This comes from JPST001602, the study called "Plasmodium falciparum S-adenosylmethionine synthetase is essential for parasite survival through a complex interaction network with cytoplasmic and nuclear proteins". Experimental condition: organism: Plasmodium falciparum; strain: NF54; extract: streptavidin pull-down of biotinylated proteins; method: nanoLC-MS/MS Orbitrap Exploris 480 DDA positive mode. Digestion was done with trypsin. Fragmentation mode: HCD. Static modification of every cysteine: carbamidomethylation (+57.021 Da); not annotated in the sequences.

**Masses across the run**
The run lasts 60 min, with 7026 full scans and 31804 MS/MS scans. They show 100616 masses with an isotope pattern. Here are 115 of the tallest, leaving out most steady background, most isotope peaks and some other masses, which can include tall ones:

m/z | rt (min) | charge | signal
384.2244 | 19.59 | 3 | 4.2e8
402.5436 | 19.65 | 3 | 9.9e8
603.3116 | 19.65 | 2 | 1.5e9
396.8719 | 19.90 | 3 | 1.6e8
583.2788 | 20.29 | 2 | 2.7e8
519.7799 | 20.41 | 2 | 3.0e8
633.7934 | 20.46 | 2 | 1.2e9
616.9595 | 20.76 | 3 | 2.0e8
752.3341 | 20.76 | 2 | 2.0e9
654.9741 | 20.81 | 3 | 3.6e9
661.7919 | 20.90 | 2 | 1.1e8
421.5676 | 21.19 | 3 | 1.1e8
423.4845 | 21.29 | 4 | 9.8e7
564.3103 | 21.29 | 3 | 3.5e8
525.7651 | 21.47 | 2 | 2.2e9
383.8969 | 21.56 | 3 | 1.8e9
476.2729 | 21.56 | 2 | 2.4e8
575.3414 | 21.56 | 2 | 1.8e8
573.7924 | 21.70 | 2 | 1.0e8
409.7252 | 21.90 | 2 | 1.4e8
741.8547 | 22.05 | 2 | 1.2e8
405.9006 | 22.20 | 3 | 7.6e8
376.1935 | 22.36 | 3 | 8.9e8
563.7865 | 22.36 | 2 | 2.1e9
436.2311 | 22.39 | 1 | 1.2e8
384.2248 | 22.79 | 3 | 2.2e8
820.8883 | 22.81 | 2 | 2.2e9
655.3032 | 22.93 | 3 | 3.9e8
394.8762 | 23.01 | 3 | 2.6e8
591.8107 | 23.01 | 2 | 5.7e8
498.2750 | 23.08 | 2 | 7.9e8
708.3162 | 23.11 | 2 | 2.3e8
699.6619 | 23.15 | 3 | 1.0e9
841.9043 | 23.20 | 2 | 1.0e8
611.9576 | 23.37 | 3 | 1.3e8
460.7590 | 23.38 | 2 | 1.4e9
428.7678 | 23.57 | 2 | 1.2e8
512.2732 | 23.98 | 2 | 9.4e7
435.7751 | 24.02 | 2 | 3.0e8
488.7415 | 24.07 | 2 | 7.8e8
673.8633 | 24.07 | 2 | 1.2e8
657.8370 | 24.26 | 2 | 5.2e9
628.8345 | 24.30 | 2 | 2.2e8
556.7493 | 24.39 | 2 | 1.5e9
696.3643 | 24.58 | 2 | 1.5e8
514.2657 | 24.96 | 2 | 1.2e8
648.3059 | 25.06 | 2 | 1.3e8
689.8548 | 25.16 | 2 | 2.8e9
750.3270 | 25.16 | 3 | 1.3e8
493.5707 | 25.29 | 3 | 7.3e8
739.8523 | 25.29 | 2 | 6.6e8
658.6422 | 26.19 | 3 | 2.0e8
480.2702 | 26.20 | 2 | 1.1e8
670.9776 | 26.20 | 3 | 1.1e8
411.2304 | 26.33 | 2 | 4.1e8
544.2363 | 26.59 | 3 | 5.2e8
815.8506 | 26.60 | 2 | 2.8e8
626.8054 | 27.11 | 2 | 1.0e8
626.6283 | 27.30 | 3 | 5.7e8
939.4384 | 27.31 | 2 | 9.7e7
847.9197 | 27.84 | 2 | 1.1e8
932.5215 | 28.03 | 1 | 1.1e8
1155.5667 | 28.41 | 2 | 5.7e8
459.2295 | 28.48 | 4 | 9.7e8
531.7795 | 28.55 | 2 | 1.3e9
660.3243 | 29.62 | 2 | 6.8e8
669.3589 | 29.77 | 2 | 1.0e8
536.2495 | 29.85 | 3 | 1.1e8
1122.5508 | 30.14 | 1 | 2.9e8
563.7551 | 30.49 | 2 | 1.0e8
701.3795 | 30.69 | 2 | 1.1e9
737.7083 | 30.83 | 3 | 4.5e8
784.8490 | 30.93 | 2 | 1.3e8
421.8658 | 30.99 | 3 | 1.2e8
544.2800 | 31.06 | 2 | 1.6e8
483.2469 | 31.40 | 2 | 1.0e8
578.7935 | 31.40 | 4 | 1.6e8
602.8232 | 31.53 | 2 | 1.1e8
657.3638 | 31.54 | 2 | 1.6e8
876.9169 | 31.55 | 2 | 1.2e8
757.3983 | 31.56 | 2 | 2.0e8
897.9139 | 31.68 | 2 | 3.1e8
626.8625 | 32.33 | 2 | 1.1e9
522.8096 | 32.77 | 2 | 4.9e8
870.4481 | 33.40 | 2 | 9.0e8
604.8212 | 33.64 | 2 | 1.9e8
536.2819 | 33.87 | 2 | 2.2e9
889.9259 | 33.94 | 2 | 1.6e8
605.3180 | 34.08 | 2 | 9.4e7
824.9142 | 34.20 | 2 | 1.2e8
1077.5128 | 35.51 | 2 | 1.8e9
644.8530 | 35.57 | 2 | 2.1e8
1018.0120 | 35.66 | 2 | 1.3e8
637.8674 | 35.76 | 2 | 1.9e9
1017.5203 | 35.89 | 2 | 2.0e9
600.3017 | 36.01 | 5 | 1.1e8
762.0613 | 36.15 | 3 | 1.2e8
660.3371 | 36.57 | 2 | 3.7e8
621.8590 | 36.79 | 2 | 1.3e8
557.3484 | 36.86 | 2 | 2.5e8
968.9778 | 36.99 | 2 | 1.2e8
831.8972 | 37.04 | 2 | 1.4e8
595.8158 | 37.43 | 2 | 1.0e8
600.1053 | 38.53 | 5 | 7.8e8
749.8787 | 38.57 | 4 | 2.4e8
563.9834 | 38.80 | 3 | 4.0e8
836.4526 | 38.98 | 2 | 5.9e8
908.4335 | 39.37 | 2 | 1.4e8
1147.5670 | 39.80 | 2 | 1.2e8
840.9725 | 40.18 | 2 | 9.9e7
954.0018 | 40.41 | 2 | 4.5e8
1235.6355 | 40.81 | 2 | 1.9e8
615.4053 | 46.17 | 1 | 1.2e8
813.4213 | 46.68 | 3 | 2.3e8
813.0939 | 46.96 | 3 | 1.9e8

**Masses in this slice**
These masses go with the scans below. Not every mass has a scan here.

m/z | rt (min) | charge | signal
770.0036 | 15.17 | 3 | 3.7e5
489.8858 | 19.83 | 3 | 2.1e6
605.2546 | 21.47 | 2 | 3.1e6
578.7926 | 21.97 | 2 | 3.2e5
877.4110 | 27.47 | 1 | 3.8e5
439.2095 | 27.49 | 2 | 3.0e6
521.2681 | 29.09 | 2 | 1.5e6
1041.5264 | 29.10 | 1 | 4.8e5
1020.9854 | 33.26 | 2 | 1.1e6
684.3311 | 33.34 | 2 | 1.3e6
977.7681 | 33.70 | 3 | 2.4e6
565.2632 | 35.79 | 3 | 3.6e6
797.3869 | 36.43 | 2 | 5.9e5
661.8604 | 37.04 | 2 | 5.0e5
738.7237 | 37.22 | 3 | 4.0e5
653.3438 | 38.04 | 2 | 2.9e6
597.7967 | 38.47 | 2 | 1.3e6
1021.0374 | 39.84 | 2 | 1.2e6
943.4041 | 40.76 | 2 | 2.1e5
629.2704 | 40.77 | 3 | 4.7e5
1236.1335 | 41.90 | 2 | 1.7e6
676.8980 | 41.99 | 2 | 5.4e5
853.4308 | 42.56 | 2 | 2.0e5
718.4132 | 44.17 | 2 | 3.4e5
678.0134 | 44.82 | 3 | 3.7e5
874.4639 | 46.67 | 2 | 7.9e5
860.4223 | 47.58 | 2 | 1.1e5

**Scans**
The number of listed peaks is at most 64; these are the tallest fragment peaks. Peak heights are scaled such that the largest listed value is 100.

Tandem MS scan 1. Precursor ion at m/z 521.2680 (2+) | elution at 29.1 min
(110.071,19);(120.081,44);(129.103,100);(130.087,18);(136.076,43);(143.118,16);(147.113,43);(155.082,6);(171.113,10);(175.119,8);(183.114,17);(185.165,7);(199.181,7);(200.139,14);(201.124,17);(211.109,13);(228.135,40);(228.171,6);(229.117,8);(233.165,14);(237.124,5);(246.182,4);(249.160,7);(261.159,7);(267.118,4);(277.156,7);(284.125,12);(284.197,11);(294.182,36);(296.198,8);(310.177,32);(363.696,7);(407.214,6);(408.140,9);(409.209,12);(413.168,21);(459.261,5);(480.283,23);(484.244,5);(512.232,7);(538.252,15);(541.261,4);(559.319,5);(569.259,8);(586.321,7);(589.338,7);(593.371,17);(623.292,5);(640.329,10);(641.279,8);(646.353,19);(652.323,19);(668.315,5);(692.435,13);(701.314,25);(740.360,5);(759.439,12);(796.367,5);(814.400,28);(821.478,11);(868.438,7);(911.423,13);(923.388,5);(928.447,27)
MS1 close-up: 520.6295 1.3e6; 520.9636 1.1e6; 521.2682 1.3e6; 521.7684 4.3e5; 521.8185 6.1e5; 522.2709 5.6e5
Matches:
* INLYEDFK, probability 99%
Identified fragments: y1-H2O 129.103, immonium F 120.081, y1 147.113, immonium Y 136.076, b2 228.135, y2 294.182, y6 814.400, y7 928.447, y5 701.314, y1-NH3 130.087, y4 538.252, a2 200.139, b2-NH3 211.109, y7-NH3 911.423, y3 409.209, YED internal 408.140, y2-NH3 277.156
Further peaks fit a co-eluting peptide: VKPGEEVEVLGIYK (3+, m/z 520.63): b2 228.171, y2 310.177, y4 480.283, y5 593.371, b6 640.329, y6 692.435, y7 821.478, b8 868.438

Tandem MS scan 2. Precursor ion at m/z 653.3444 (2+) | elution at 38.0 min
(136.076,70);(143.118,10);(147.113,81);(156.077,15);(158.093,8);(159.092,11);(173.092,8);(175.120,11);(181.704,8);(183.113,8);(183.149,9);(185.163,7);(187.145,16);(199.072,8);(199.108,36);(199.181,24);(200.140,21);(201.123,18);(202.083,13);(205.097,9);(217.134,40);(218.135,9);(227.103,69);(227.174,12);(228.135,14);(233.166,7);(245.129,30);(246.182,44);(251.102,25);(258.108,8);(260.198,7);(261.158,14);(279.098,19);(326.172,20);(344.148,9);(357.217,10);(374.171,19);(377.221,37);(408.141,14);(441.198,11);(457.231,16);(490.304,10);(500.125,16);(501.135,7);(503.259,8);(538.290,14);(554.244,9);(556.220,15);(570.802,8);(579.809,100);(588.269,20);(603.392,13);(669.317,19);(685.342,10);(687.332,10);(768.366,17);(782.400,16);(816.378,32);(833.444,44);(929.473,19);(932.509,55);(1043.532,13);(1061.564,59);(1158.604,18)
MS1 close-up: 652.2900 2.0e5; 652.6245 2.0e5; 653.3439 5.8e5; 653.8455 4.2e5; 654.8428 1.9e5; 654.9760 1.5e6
Matches:
* FPEVDDLIMVK, probability 99%
Identified fragments: y10++ 579.809, y1 147.113, PE internal 227.103, y9 1061.564, y8 932.509, y2 246.182, y7 833.444, a2 217.134, y3 377.221, PE-CO internal 199.108, b7 816.378, b2 245.129, LI-CO internal 199.181, PEV internal 326.172, b5 588.269, b3 374.171, b8 929.473, y10 1158.604, DDLI internal 457.231, y5 603.392, y9-H2O 1043.532, LI internal 227.174, PEVD internal 441.198, y4 490.304, EVD internal 344.148, y10-H2O++ 570.802

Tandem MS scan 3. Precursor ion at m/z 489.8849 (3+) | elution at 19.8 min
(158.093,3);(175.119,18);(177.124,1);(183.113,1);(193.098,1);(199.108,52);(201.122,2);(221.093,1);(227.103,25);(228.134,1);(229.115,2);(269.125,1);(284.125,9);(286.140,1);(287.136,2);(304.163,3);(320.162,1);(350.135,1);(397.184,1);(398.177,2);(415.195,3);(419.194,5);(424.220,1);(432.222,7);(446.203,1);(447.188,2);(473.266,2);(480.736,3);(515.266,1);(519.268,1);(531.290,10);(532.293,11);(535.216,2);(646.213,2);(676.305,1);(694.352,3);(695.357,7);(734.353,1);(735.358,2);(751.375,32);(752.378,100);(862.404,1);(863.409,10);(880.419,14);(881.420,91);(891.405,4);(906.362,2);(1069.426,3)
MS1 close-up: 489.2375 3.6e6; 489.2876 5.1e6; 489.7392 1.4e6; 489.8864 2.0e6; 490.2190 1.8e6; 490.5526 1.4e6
Matches:
* IDGIYDDHDYNK, probability 90%
Identified fragments: y8 1069.426, y8++ 535.216, y7 906.362, a2 201.122, b2 229.115, b3 286.140, y5 676.305, y3 424.220

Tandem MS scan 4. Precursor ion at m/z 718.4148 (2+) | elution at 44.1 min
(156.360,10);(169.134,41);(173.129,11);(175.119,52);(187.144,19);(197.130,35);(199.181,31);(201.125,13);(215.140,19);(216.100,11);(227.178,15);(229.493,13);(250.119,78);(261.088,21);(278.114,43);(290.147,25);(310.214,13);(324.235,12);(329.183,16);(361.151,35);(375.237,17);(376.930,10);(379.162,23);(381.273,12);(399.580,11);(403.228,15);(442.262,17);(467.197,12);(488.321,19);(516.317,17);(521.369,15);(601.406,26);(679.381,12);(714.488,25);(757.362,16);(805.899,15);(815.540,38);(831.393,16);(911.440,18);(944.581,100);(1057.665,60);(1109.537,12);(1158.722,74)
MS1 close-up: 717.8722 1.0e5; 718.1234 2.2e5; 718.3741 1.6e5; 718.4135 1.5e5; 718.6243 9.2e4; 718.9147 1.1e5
Matches:
* NYTIETILISLR, probability 99%
Identified fragments: y8 944.581, a2 250.119, y10 1158.722, y9 1057.665, y1 175.119, b2 278.114, y7 815.540, b3-H2O 361.151, TI-H2O internal 197.130, IL-CO internal 199.181, y5 601.406, y6 714.488, b3 379.162, b2-NH3 261.088, y4 488.321, TI internal 215.140, TI-CO internal 187.144, y3 375.237, IL internal 227.178, IS internal 201.125, IS-CO internal 173.129

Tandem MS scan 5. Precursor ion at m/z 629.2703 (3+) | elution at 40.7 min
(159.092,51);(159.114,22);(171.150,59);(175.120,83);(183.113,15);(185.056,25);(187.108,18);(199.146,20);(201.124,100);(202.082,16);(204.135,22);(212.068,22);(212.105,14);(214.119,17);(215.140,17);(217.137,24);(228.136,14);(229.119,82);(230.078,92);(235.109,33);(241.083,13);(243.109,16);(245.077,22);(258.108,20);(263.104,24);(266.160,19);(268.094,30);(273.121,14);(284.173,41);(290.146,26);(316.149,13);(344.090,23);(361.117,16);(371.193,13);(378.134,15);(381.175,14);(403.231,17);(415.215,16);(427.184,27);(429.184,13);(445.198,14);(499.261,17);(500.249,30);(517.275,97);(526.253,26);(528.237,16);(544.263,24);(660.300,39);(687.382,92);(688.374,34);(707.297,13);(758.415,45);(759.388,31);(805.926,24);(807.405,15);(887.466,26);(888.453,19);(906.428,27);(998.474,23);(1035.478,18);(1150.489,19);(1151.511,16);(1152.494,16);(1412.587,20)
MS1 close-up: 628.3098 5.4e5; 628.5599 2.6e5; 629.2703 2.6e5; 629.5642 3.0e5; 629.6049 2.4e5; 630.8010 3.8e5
Matches:
* DNMIDFDEFVNMMHK, probability 99%
Identified fragments: b2 230.078, y2 284.173, y5 660.300, y7 906.428, b3-NH3 344.090, b2-H2O 212.068, y11 1412.587, y2-H2O 266.160, y9 1150.489, y8 1035.478, b3 361.117, a2 202.082, y3 415.215, y7-NH3++ 445.198

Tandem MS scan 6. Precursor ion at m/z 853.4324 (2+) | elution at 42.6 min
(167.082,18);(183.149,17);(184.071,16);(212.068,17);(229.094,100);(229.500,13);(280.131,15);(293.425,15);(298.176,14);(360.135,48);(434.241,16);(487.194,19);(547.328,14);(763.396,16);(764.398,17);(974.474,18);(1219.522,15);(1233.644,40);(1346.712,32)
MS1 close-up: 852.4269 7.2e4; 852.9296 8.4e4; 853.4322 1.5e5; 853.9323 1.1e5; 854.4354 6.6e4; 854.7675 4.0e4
Matches:
* NNMIDLELSELWTK, probability 90%
Identified fragments: b2 229.094, b3 360.135, y10 1233.644, y11 1346.712, b2-NH3 212.068, y3 434.241, y6 763.396, y4 547.328

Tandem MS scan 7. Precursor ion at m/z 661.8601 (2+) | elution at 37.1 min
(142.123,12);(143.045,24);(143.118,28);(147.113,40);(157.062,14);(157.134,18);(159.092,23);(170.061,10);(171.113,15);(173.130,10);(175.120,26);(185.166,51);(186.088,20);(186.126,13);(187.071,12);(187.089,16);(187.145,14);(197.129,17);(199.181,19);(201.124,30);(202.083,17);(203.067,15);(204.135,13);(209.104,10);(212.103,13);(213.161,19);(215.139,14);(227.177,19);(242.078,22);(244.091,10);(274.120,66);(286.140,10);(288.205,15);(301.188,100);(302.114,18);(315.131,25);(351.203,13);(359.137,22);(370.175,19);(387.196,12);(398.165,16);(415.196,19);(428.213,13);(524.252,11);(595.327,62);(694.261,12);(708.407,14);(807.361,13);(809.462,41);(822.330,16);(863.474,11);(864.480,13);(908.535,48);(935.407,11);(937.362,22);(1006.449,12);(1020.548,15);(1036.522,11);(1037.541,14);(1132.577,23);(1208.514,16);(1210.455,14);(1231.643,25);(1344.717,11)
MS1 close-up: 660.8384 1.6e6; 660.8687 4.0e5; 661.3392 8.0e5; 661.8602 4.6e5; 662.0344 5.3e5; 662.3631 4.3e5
Matches:
* GGSNVVTLPFGFK, probability 98%
Identified fragments: y5 595.327, y8 908.535, y7 809.462, y1 147.113, b5 415.196, b3 202.083, b5-NH3 398.165, y6 708.407, y3 351.203

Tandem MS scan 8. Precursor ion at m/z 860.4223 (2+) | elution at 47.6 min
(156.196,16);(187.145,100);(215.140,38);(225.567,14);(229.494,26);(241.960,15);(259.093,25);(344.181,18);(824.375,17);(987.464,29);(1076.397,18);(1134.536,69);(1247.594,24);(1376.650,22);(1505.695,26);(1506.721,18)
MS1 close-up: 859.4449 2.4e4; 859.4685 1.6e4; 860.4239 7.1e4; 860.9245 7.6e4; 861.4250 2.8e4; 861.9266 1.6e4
Matches:
* TIEEIFYEFMLER, probability 90%
Identified fragments: a2 187.145, y8 1134.536, b2 215.140, y7 987.464, y11 1505.695, EE internal 259.093, y9 1247.594, y10 1376.650, b3 344.181

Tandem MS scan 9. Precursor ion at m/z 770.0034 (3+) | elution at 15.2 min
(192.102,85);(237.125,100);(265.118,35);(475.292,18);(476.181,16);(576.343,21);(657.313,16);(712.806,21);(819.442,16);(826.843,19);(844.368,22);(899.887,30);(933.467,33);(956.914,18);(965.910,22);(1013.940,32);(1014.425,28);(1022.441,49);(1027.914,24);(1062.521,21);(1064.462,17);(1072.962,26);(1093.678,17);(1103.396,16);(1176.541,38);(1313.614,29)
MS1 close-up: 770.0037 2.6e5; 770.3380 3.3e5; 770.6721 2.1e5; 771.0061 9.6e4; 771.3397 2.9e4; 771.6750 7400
Matches:
* YTNNQNMEHNENNETTNIK, probability 99%
Identified fragments: a2 237.125, y17++ 1022.441, y10 1176.541, b2 265.118, y8 933.467, y17-NH3++ 1013.940, y15-NH3++ 899.887, y11 1313.614, y18++ 1072.962, y14++ 844.368, y5 576.343, y9 1062.521, y4 475.292, y16-NH3++ 956.914, y18-NH3++ 1064.462, b4-NH3 476.181, y11++ 657.313

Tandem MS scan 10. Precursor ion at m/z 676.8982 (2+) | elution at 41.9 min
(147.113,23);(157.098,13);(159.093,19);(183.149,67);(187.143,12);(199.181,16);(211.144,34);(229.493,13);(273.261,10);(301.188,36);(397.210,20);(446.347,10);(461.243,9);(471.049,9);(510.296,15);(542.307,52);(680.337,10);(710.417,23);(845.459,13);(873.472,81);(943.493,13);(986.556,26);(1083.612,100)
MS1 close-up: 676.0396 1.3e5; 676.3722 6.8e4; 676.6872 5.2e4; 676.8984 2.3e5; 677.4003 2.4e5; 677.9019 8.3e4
Matches:
* VGIPLYSILSYK, probability 99%
Identified fragments: y9 1083.612, y7 873.472, IP-CO internal 183.149, y9++ 542.307, IP internal 211.144, y8 986.556, y1 147.113, y6 710.417, y3 397.210, y4 510.296, b2 157.098, PLYS internal 461.243

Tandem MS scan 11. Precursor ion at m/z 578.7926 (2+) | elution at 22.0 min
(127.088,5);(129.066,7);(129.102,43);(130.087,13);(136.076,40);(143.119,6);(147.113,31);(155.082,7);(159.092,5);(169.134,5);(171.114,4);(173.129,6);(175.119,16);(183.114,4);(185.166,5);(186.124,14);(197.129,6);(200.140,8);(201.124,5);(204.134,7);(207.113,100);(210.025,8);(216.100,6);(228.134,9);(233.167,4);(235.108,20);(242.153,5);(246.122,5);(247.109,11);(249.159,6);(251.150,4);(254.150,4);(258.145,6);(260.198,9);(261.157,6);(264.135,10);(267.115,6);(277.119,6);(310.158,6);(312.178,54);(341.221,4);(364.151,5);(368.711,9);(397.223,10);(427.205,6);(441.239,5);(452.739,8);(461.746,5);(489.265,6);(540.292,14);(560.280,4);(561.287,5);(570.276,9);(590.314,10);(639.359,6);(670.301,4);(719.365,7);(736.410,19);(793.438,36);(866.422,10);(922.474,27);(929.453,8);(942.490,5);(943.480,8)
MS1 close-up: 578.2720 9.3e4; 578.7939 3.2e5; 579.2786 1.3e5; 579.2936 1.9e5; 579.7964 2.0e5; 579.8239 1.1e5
Matches:
* SFEGPVLDHR, probability 99%
Identified fragments: a2 207.113, y2 312.178, y7 793.438, y8 922.474, b2 235.108, y6 736.410, y1 175.119, y4 540.292, y7++ 397.223, precursor-NH3++ 570.276, y6++ 368.711, y8-H2O++ 452.739, GP internal 155.082, PV internal 197.129, y3 427.205, y5 639.359, FE internal 277.119, PV-CO internal 169.134, b3 364.151, y8++ 461.746, GP-CO internal 127.088, GPV internal 254.150

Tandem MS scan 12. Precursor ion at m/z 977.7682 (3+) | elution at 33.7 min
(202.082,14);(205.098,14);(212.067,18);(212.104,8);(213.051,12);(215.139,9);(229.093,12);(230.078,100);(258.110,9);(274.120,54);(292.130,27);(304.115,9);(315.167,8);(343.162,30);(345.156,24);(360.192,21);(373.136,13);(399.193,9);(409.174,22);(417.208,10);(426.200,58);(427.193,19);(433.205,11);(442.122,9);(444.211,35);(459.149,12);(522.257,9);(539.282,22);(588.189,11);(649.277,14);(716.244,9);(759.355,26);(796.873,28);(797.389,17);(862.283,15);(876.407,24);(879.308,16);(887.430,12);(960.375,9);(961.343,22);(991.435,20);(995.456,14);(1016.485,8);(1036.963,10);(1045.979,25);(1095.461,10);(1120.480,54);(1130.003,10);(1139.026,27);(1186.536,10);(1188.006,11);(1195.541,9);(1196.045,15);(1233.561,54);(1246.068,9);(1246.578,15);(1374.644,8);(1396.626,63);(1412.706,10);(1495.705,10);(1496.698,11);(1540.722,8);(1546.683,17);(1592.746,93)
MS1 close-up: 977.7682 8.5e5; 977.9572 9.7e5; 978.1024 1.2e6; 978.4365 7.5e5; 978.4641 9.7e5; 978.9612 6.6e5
Matches:
* DNLTLWTSDLQGDQTEEKS(ph)KDEGLE, probability 80%
Identified fragments: b2 230.078, b4-H2O 426.200, b4 444.211, b3 343.162, y20-H3PO4++ 1139.026, y7-H3PO4 759.355, y19-H3PO4++ 1045.979, b5-H2O 539.282, b2-H2O 212.067, y14-H3PO4 1546.683, y21-H3PO4++ isotope 1196.045, y11-H3PO4 1246.578, a2 202.082, y18-H3PO4++ 995.456, y8-H3PO4 887.430, b2-NH3 213.051, y20++ 1188.006, TSD internal 304.115, y21-H3PO4++ 1195.541, y22-H3PO4++ 1246.068, a3 315.167, y12-H3PO4 1374.644, y9-H3PO4 1016.485

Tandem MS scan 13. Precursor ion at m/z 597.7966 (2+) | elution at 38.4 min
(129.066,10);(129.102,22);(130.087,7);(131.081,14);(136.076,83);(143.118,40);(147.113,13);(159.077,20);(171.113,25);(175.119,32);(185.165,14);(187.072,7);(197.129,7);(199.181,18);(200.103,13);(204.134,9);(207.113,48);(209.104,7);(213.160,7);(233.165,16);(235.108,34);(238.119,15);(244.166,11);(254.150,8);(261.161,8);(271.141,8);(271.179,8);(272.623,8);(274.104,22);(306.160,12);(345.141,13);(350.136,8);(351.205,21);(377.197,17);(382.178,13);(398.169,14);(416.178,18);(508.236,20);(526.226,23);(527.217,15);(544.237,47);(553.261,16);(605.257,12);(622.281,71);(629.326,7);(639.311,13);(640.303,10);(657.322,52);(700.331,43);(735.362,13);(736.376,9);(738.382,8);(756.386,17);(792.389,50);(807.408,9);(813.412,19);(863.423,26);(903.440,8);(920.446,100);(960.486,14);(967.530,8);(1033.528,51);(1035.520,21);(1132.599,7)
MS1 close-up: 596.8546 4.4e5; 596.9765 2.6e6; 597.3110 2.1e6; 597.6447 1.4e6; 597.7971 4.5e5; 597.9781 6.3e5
Matches:
* YAFLFSDFGK, probability 99%
Identified fragments: immonium Y 136.076, a2 207.113, y6 700.331, b2 235.108, y1-H2O 129.102, y3 351.205, y7 813.412, y5 553.261, y8 960.486, b3 382.178, y1 147.113, y2 204.134, FSD internal 350.136, y1-NH3 130.087
Further peaks fit a co-eluting peptide: TGDAAQIVIGAGINMAMR (3+, m/z 596.98): b2 159.077, y1 175.119, b3 274.104, y2 306.160, b4 345.141, y3 377.197, b5 416.178, y4 508.236, b6 544.237, y5 622.281, b7 657.322, y6 735.362, b8 756.386, y7 792.389, y8 863.423, y9 920.446, y10 1033.528, y11 1132.599

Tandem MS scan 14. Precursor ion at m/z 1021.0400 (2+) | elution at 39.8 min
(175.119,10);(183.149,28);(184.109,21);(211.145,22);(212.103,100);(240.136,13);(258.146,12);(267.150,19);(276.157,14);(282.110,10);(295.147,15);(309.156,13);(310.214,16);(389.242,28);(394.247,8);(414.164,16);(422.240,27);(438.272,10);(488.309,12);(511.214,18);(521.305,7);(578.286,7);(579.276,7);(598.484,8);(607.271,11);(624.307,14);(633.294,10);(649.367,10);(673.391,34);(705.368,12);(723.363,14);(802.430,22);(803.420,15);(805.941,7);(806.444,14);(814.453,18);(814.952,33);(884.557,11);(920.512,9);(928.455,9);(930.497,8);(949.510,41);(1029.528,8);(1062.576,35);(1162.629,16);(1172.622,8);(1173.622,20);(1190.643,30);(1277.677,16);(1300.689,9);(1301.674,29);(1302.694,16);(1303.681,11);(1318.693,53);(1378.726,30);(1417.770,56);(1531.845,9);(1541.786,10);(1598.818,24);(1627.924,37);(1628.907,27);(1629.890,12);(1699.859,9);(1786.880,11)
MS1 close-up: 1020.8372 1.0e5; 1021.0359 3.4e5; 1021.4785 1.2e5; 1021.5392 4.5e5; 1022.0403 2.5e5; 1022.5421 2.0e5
Matches:
* DSPNPIVQQLFEGQVIEK, probability 99%
Identified fragments: PN internal 212.103, y12 1417.770, y11 1318.693, y8 949.510, y14 1627.924, y9 1062.576, y6 673.391, y14++ isotope 814.952, y10 1190.643, y11-NH3 1301.674, y3 389.242, PI-CO internal 183.149, PNPI internal 422.240, PI internal 211.145, y7 802.430, PN-CO internal 184.109, y10-NH3 1173.622, b5 511.214, y14++ 814.453, b4 414.164, PIV internal 310.214, y2 276.157, b6 624.307, b7 723.363, y14-NH3++ isotope 806.444, PNP internal 309.156, y2-H2O 258.146, y4 488.309, b7-H2O 705.368, b6-NH3 607.271, PNPIVQ internal 649.367, PIVQ internal 438.272, b3-H2O 282.110, y11-H2O 1300.689, y10-H2O 1172.622, y14-NH3++ 805.941

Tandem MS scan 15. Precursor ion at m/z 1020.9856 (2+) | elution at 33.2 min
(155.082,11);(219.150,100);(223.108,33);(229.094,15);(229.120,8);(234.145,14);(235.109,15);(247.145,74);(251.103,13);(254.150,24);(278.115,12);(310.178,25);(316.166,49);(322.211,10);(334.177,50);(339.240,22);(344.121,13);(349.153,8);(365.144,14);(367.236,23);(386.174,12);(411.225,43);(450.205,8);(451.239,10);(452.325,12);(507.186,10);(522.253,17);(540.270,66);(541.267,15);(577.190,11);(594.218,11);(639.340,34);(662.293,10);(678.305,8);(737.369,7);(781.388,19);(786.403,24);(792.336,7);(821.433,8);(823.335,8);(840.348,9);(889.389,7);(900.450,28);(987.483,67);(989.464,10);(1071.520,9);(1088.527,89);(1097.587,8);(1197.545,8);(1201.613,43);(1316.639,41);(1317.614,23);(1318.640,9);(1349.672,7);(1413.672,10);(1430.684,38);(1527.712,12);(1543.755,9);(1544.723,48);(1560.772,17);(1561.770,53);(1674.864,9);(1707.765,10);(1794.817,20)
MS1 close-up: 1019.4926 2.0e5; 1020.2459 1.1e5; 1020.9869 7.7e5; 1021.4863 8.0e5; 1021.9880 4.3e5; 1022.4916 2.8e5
Matches:
* VFSYNNDLTSNFVETYK, probability 99%
Identified fragments: a2 219.150, y9 1088.527, b2 247.145, y8 987.483, y4 540.270, b3 334.177, b3-H2O 316.166, y13 1544.723, y10 1201.613, y3 411.225, y11 1316.639, y12 1430.684, y5 639.340, SY-CO internal 223.108, y7 900.450, y2 310.178, y6 786.403, y15 1794.817, y4-H2O 522.253, NN internal 229.094, FS internal 235.109, SYN internal 365.144, NND internal 344.121, SY internal 251.103, YN internal 278.115, y13-NH3 1527.712, y12-NH3 1413.672, YNND internal 507.186, b7 840.348, SNF internal 349.153, b7-NH3 823.335, DL internal 229.120, y15-NH3++ 889.389

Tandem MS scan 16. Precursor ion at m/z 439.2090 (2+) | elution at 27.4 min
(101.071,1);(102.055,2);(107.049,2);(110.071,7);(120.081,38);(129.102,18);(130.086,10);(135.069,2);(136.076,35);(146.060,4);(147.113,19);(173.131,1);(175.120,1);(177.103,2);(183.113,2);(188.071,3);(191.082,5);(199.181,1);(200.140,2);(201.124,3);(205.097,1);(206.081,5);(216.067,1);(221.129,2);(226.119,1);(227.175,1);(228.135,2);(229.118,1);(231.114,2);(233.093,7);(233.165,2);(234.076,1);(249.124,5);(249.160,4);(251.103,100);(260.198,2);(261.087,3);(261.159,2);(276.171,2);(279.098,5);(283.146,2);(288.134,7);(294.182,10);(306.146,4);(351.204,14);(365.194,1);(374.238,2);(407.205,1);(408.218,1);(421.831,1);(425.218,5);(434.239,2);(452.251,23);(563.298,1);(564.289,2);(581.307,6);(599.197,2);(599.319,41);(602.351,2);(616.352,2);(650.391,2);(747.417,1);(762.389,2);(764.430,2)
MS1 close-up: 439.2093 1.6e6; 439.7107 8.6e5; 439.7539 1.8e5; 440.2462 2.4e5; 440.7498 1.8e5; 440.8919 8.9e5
Matches:
* DYFTGFK, probability 99%
Identified fragments: a2 251.103, y5 599.319, immonium F 120.081, immonium Y 136.076, y4 452.251, y1 147.113, y1-H2O 129.102, y3 351.204, y1-NH3 130.086, y2 294.182, FTG-H2O internal 288.134, y5-H2O 581.307, b2 279.098, FT internal 249.124, FTG internal 306.146, b2-H2O 261.087, y6 762.389, GF-CO internal 177.103, FT-H2O internal 231.114, y2-H2O 276.171, FT-CO internal 221.129, y4-H2O 434.239, GF internal 205.097

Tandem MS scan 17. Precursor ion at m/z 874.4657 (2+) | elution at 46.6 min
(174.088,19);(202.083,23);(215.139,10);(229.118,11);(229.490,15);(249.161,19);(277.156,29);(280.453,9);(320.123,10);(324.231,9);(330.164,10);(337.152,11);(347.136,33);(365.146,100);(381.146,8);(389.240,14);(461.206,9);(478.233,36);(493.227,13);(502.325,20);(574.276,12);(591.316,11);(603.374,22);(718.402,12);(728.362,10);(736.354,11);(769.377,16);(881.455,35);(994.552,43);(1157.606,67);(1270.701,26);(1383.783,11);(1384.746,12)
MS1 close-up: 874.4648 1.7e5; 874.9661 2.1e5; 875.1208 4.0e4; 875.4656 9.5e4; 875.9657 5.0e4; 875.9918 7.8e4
Matches:
* NSYLLYLYDTLLEK, probability 99%
Identified fragments: b3 365.146, y9 1157.606, y8 994.552, b4 478.233, y7 881.455, b3-H2O 347.136, YL internal 277.156, y10 1270.701, b2 202.083, y5 603.374, y4 502.325, a2 174.088, YL-CO internal 249.161, y3 389.240, y6 718.402, b5 591.316, a3 337.152, y11 1383.783, TL internal 215.139, b4-NH3 461.206

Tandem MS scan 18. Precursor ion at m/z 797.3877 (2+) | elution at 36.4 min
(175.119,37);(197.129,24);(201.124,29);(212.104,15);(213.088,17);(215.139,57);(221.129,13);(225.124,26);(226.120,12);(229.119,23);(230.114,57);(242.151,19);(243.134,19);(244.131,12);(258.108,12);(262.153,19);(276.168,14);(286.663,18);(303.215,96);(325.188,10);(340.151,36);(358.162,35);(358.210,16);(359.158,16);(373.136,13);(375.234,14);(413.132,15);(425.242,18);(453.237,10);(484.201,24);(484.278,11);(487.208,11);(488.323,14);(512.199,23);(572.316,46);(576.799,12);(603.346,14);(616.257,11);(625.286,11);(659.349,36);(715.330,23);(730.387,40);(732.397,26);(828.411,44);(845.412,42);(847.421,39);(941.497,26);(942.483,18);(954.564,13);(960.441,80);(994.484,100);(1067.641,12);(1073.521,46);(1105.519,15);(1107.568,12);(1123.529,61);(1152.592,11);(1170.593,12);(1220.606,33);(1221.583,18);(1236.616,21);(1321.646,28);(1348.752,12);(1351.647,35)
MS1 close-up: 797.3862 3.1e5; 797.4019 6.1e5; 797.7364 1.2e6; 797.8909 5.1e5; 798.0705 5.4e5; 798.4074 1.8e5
Matches:
* ELDLEFDEDIISR, probability 99%
Identified fragments: y8 994.484, y9 1123.529, a2 215.139, y7 847.421, y1 175.119, b3-H2O 340.151, y11 1351.647, b3 358.162, y6 732.397, b2-H2O 225.124, y10 1236.616, b2 243.134, y2 262.153, y3-NH3 358.210, y9-H2O 1105.519, y3 375.234, y5 603.346, y4 488.323, b4-H2O 453.237
Further peaks fit a co-eluting peptide: DKDQEVLLQTFLDDASPGDKR (3+, m/z 797.40): b2 244.131, y2 303.215, b3 359.158, y5 572.316, b5 616.257, y6 659.349, b6 715.330, y7 730.387, b7 828.411, y8 845.412, b8 941.497, y9 960.441, y10 1073.521, y12 1321.646

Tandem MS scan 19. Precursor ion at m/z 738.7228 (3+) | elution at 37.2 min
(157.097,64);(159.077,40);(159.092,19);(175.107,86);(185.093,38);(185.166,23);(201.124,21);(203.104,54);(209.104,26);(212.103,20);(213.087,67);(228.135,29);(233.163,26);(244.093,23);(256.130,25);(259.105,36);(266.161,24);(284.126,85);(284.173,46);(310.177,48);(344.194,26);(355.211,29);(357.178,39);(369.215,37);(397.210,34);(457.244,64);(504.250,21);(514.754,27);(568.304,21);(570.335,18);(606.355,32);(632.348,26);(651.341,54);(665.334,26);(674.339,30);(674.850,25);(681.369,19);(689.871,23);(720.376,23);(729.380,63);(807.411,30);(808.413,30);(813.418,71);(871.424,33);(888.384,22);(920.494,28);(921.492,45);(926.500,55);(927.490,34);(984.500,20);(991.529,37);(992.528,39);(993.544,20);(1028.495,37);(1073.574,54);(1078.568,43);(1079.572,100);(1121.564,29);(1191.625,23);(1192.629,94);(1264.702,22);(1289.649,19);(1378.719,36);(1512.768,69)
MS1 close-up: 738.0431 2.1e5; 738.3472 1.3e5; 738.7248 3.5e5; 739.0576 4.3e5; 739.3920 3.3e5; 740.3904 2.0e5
Matches:
* TTGSNIKPNDIFINEIFYK, probability 99%
Identified fragments: a2 175.107, y6 813.418, y12 1512.768, y3 457.244, y7 926.500, y10++ 651.341, y8 1073.574, b2 203.104, y2 310.177, INE internal 357.178, b2-H2O 185.093, b10 1028.495, GSN internal 259.105, b10++ 514.754, FINE internal 504.250, y5-H2O 681.369, y4 570.335

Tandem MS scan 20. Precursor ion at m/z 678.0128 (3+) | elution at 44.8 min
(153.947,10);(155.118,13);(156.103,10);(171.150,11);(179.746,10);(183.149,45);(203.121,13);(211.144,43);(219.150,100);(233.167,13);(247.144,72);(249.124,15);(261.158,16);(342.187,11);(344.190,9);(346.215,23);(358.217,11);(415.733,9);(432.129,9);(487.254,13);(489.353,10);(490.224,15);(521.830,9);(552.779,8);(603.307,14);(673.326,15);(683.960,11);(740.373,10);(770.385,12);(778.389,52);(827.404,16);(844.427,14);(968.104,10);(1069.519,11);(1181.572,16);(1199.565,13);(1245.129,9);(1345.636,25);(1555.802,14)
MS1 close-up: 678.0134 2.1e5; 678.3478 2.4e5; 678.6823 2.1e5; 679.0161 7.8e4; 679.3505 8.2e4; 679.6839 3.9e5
Matches:
* FVVMPLFEELSHIDNNK, probability 99%
Identified fragments: a2 219.150, b2 247.144, y13++ 778.389, PL-CO internal 183.149, PL internal 211.144, y11 1345.636, b3 346.215, y2 261.158, y7 827.404, y11++ 673.326, y4 490.224, y5 603.307, y13 1555.802, PLFE internal 487.254, y9 1069.519, MPL internal 342.187, y6 740.373

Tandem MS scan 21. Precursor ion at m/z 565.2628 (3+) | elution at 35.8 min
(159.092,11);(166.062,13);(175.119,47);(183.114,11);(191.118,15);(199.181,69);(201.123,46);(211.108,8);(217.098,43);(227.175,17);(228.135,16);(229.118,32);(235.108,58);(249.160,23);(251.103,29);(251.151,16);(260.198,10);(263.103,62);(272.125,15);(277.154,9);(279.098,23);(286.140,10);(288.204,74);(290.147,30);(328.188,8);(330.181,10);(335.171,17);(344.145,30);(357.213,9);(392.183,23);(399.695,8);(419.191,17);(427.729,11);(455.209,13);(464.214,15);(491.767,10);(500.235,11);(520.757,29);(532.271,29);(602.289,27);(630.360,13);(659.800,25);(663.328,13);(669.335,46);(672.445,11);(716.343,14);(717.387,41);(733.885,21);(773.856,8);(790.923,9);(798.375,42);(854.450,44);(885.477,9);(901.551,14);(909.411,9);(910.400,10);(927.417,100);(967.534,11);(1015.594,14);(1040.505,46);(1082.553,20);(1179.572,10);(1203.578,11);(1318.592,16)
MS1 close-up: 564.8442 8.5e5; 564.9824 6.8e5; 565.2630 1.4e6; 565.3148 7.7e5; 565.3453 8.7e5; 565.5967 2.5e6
Matches:
* FDLDYIEEHLEDR, probability 99%
Identified fragments: y7 927.417, b2 263.103, a2 235.108, y1 175.119, y5 669.335, DL-CO internal 201.123, y8 1040.505, y6 798.375, DL internal 229.118, DLD internal 344.145, y2 290.147, y8++ 520.757, y4 532.271, DY-CO internal 251.103, y9++ 602.289, y10++ 659.800, DY internal 279.098, YI-CO internal 249.160, LDY internal 392.183, y3 419.191, y5++ 335.171, HL internal 251.151, y10 1318.592, y7++ 464.214, y11++ 716.343, y7-H2O++ 455.209, y9 1203.578, y7-NH3 910.400, y7-H2O 909.411, YI internal 277.154, y12++ 773.856, y6++ 399.695

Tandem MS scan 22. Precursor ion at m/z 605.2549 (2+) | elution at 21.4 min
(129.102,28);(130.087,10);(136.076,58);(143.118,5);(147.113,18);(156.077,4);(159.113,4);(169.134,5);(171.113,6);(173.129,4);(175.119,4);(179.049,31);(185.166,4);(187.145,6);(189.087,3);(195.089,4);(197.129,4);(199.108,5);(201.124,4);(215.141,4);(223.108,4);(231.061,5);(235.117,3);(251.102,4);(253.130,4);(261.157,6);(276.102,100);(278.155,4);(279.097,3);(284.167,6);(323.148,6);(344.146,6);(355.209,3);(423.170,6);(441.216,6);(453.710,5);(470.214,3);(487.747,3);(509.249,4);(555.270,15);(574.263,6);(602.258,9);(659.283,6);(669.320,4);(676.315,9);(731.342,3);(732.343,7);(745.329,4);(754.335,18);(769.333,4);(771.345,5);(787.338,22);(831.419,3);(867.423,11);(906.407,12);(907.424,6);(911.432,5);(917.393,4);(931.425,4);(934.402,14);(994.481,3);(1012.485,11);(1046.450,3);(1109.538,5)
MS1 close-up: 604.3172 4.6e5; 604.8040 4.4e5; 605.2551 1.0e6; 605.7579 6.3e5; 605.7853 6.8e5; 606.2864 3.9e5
Matches:
* YDSVHGQFPC, probability 99%
Identified fragments: y2 276.102, immonium Y 136.076, y1 179.049, b7 787.338, b8 934.402, a8 906.407, b5 602.258, a5 574.263, b6 659.283, y3 423.170, HGQ internal 323.148, b7-H2O 769.333, b8-NH3 917.393, a2 251.102, y8 931.425, HG internal 195.089, HGQF internal 470.214, b2 279.097, y9 1046.450

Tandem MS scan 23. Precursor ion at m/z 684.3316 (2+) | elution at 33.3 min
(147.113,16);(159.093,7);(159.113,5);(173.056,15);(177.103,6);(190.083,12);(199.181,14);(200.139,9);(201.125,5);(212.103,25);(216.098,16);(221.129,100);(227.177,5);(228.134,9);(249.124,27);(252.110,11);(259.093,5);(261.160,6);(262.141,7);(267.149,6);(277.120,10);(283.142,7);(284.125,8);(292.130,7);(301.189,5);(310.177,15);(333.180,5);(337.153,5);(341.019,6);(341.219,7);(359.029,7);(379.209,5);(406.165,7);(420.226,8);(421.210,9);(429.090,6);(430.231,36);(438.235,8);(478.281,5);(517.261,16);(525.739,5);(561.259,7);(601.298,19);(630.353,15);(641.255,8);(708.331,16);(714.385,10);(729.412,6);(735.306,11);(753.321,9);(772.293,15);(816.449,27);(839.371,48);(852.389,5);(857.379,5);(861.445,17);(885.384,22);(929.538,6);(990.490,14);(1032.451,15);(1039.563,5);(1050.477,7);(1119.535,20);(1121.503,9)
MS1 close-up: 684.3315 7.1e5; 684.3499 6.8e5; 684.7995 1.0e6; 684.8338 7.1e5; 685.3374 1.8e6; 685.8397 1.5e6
Matches:
* TFEEFLYQYK, probability 99%
Identified fragments: a2 221.129, b2 249.124, y8 1119.535, y4 601.298, y6 861.445, y1 147.113, y2 310.177, y7 990.490, y5 714.385, y3-NH3 421.210, y3 438.235, y3-H2O 420.226

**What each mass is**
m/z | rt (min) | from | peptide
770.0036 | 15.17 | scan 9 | YTNNQNMEHNENNETTNIK
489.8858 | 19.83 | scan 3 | IDGIYDDHDYNK
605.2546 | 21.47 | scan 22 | YDSVHGQFPC
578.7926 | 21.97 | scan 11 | SFEGPVLDHR
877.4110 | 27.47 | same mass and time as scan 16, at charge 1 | DYFTGFK
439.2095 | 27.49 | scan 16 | DYFTGFK
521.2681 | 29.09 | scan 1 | INLYEDFK
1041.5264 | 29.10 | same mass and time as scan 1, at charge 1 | INLYEDFK
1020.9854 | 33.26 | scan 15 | VFSYNNDLTSNFVETYK
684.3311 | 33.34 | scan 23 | TFEEFLYQYK
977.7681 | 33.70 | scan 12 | DNLTLWTSDLQGDQTEEKS(ph)KDEGLE (uncertain)
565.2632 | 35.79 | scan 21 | FDLDYIEEHLEDR
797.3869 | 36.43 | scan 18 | ELDLEFDEDIISR
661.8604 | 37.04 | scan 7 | GGSNVVTLPFGFK
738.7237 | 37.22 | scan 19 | TTGSNIKPNDIFINEIFYK
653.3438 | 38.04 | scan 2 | FPEVDDLIMVK
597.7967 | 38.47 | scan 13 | YAFLFSDFGK
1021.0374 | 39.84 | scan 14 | DSPNPIVQQLFEGQVIEK
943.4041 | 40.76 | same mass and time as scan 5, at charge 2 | DNMIDFDEFVNMMHK
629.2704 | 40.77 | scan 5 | DNMIDFDEFVNMMHK
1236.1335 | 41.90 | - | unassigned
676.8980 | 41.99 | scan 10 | VGIPLYSILSYK
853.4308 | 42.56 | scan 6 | NNMIDLELSELWTK
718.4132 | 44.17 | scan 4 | NYTIETILISLR
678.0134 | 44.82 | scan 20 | FVVMPLFEELSHIDNNK
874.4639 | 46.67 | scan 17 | NSYLLYLYDTLLEK
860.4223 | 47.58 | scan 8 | TIEEIFYEFMLER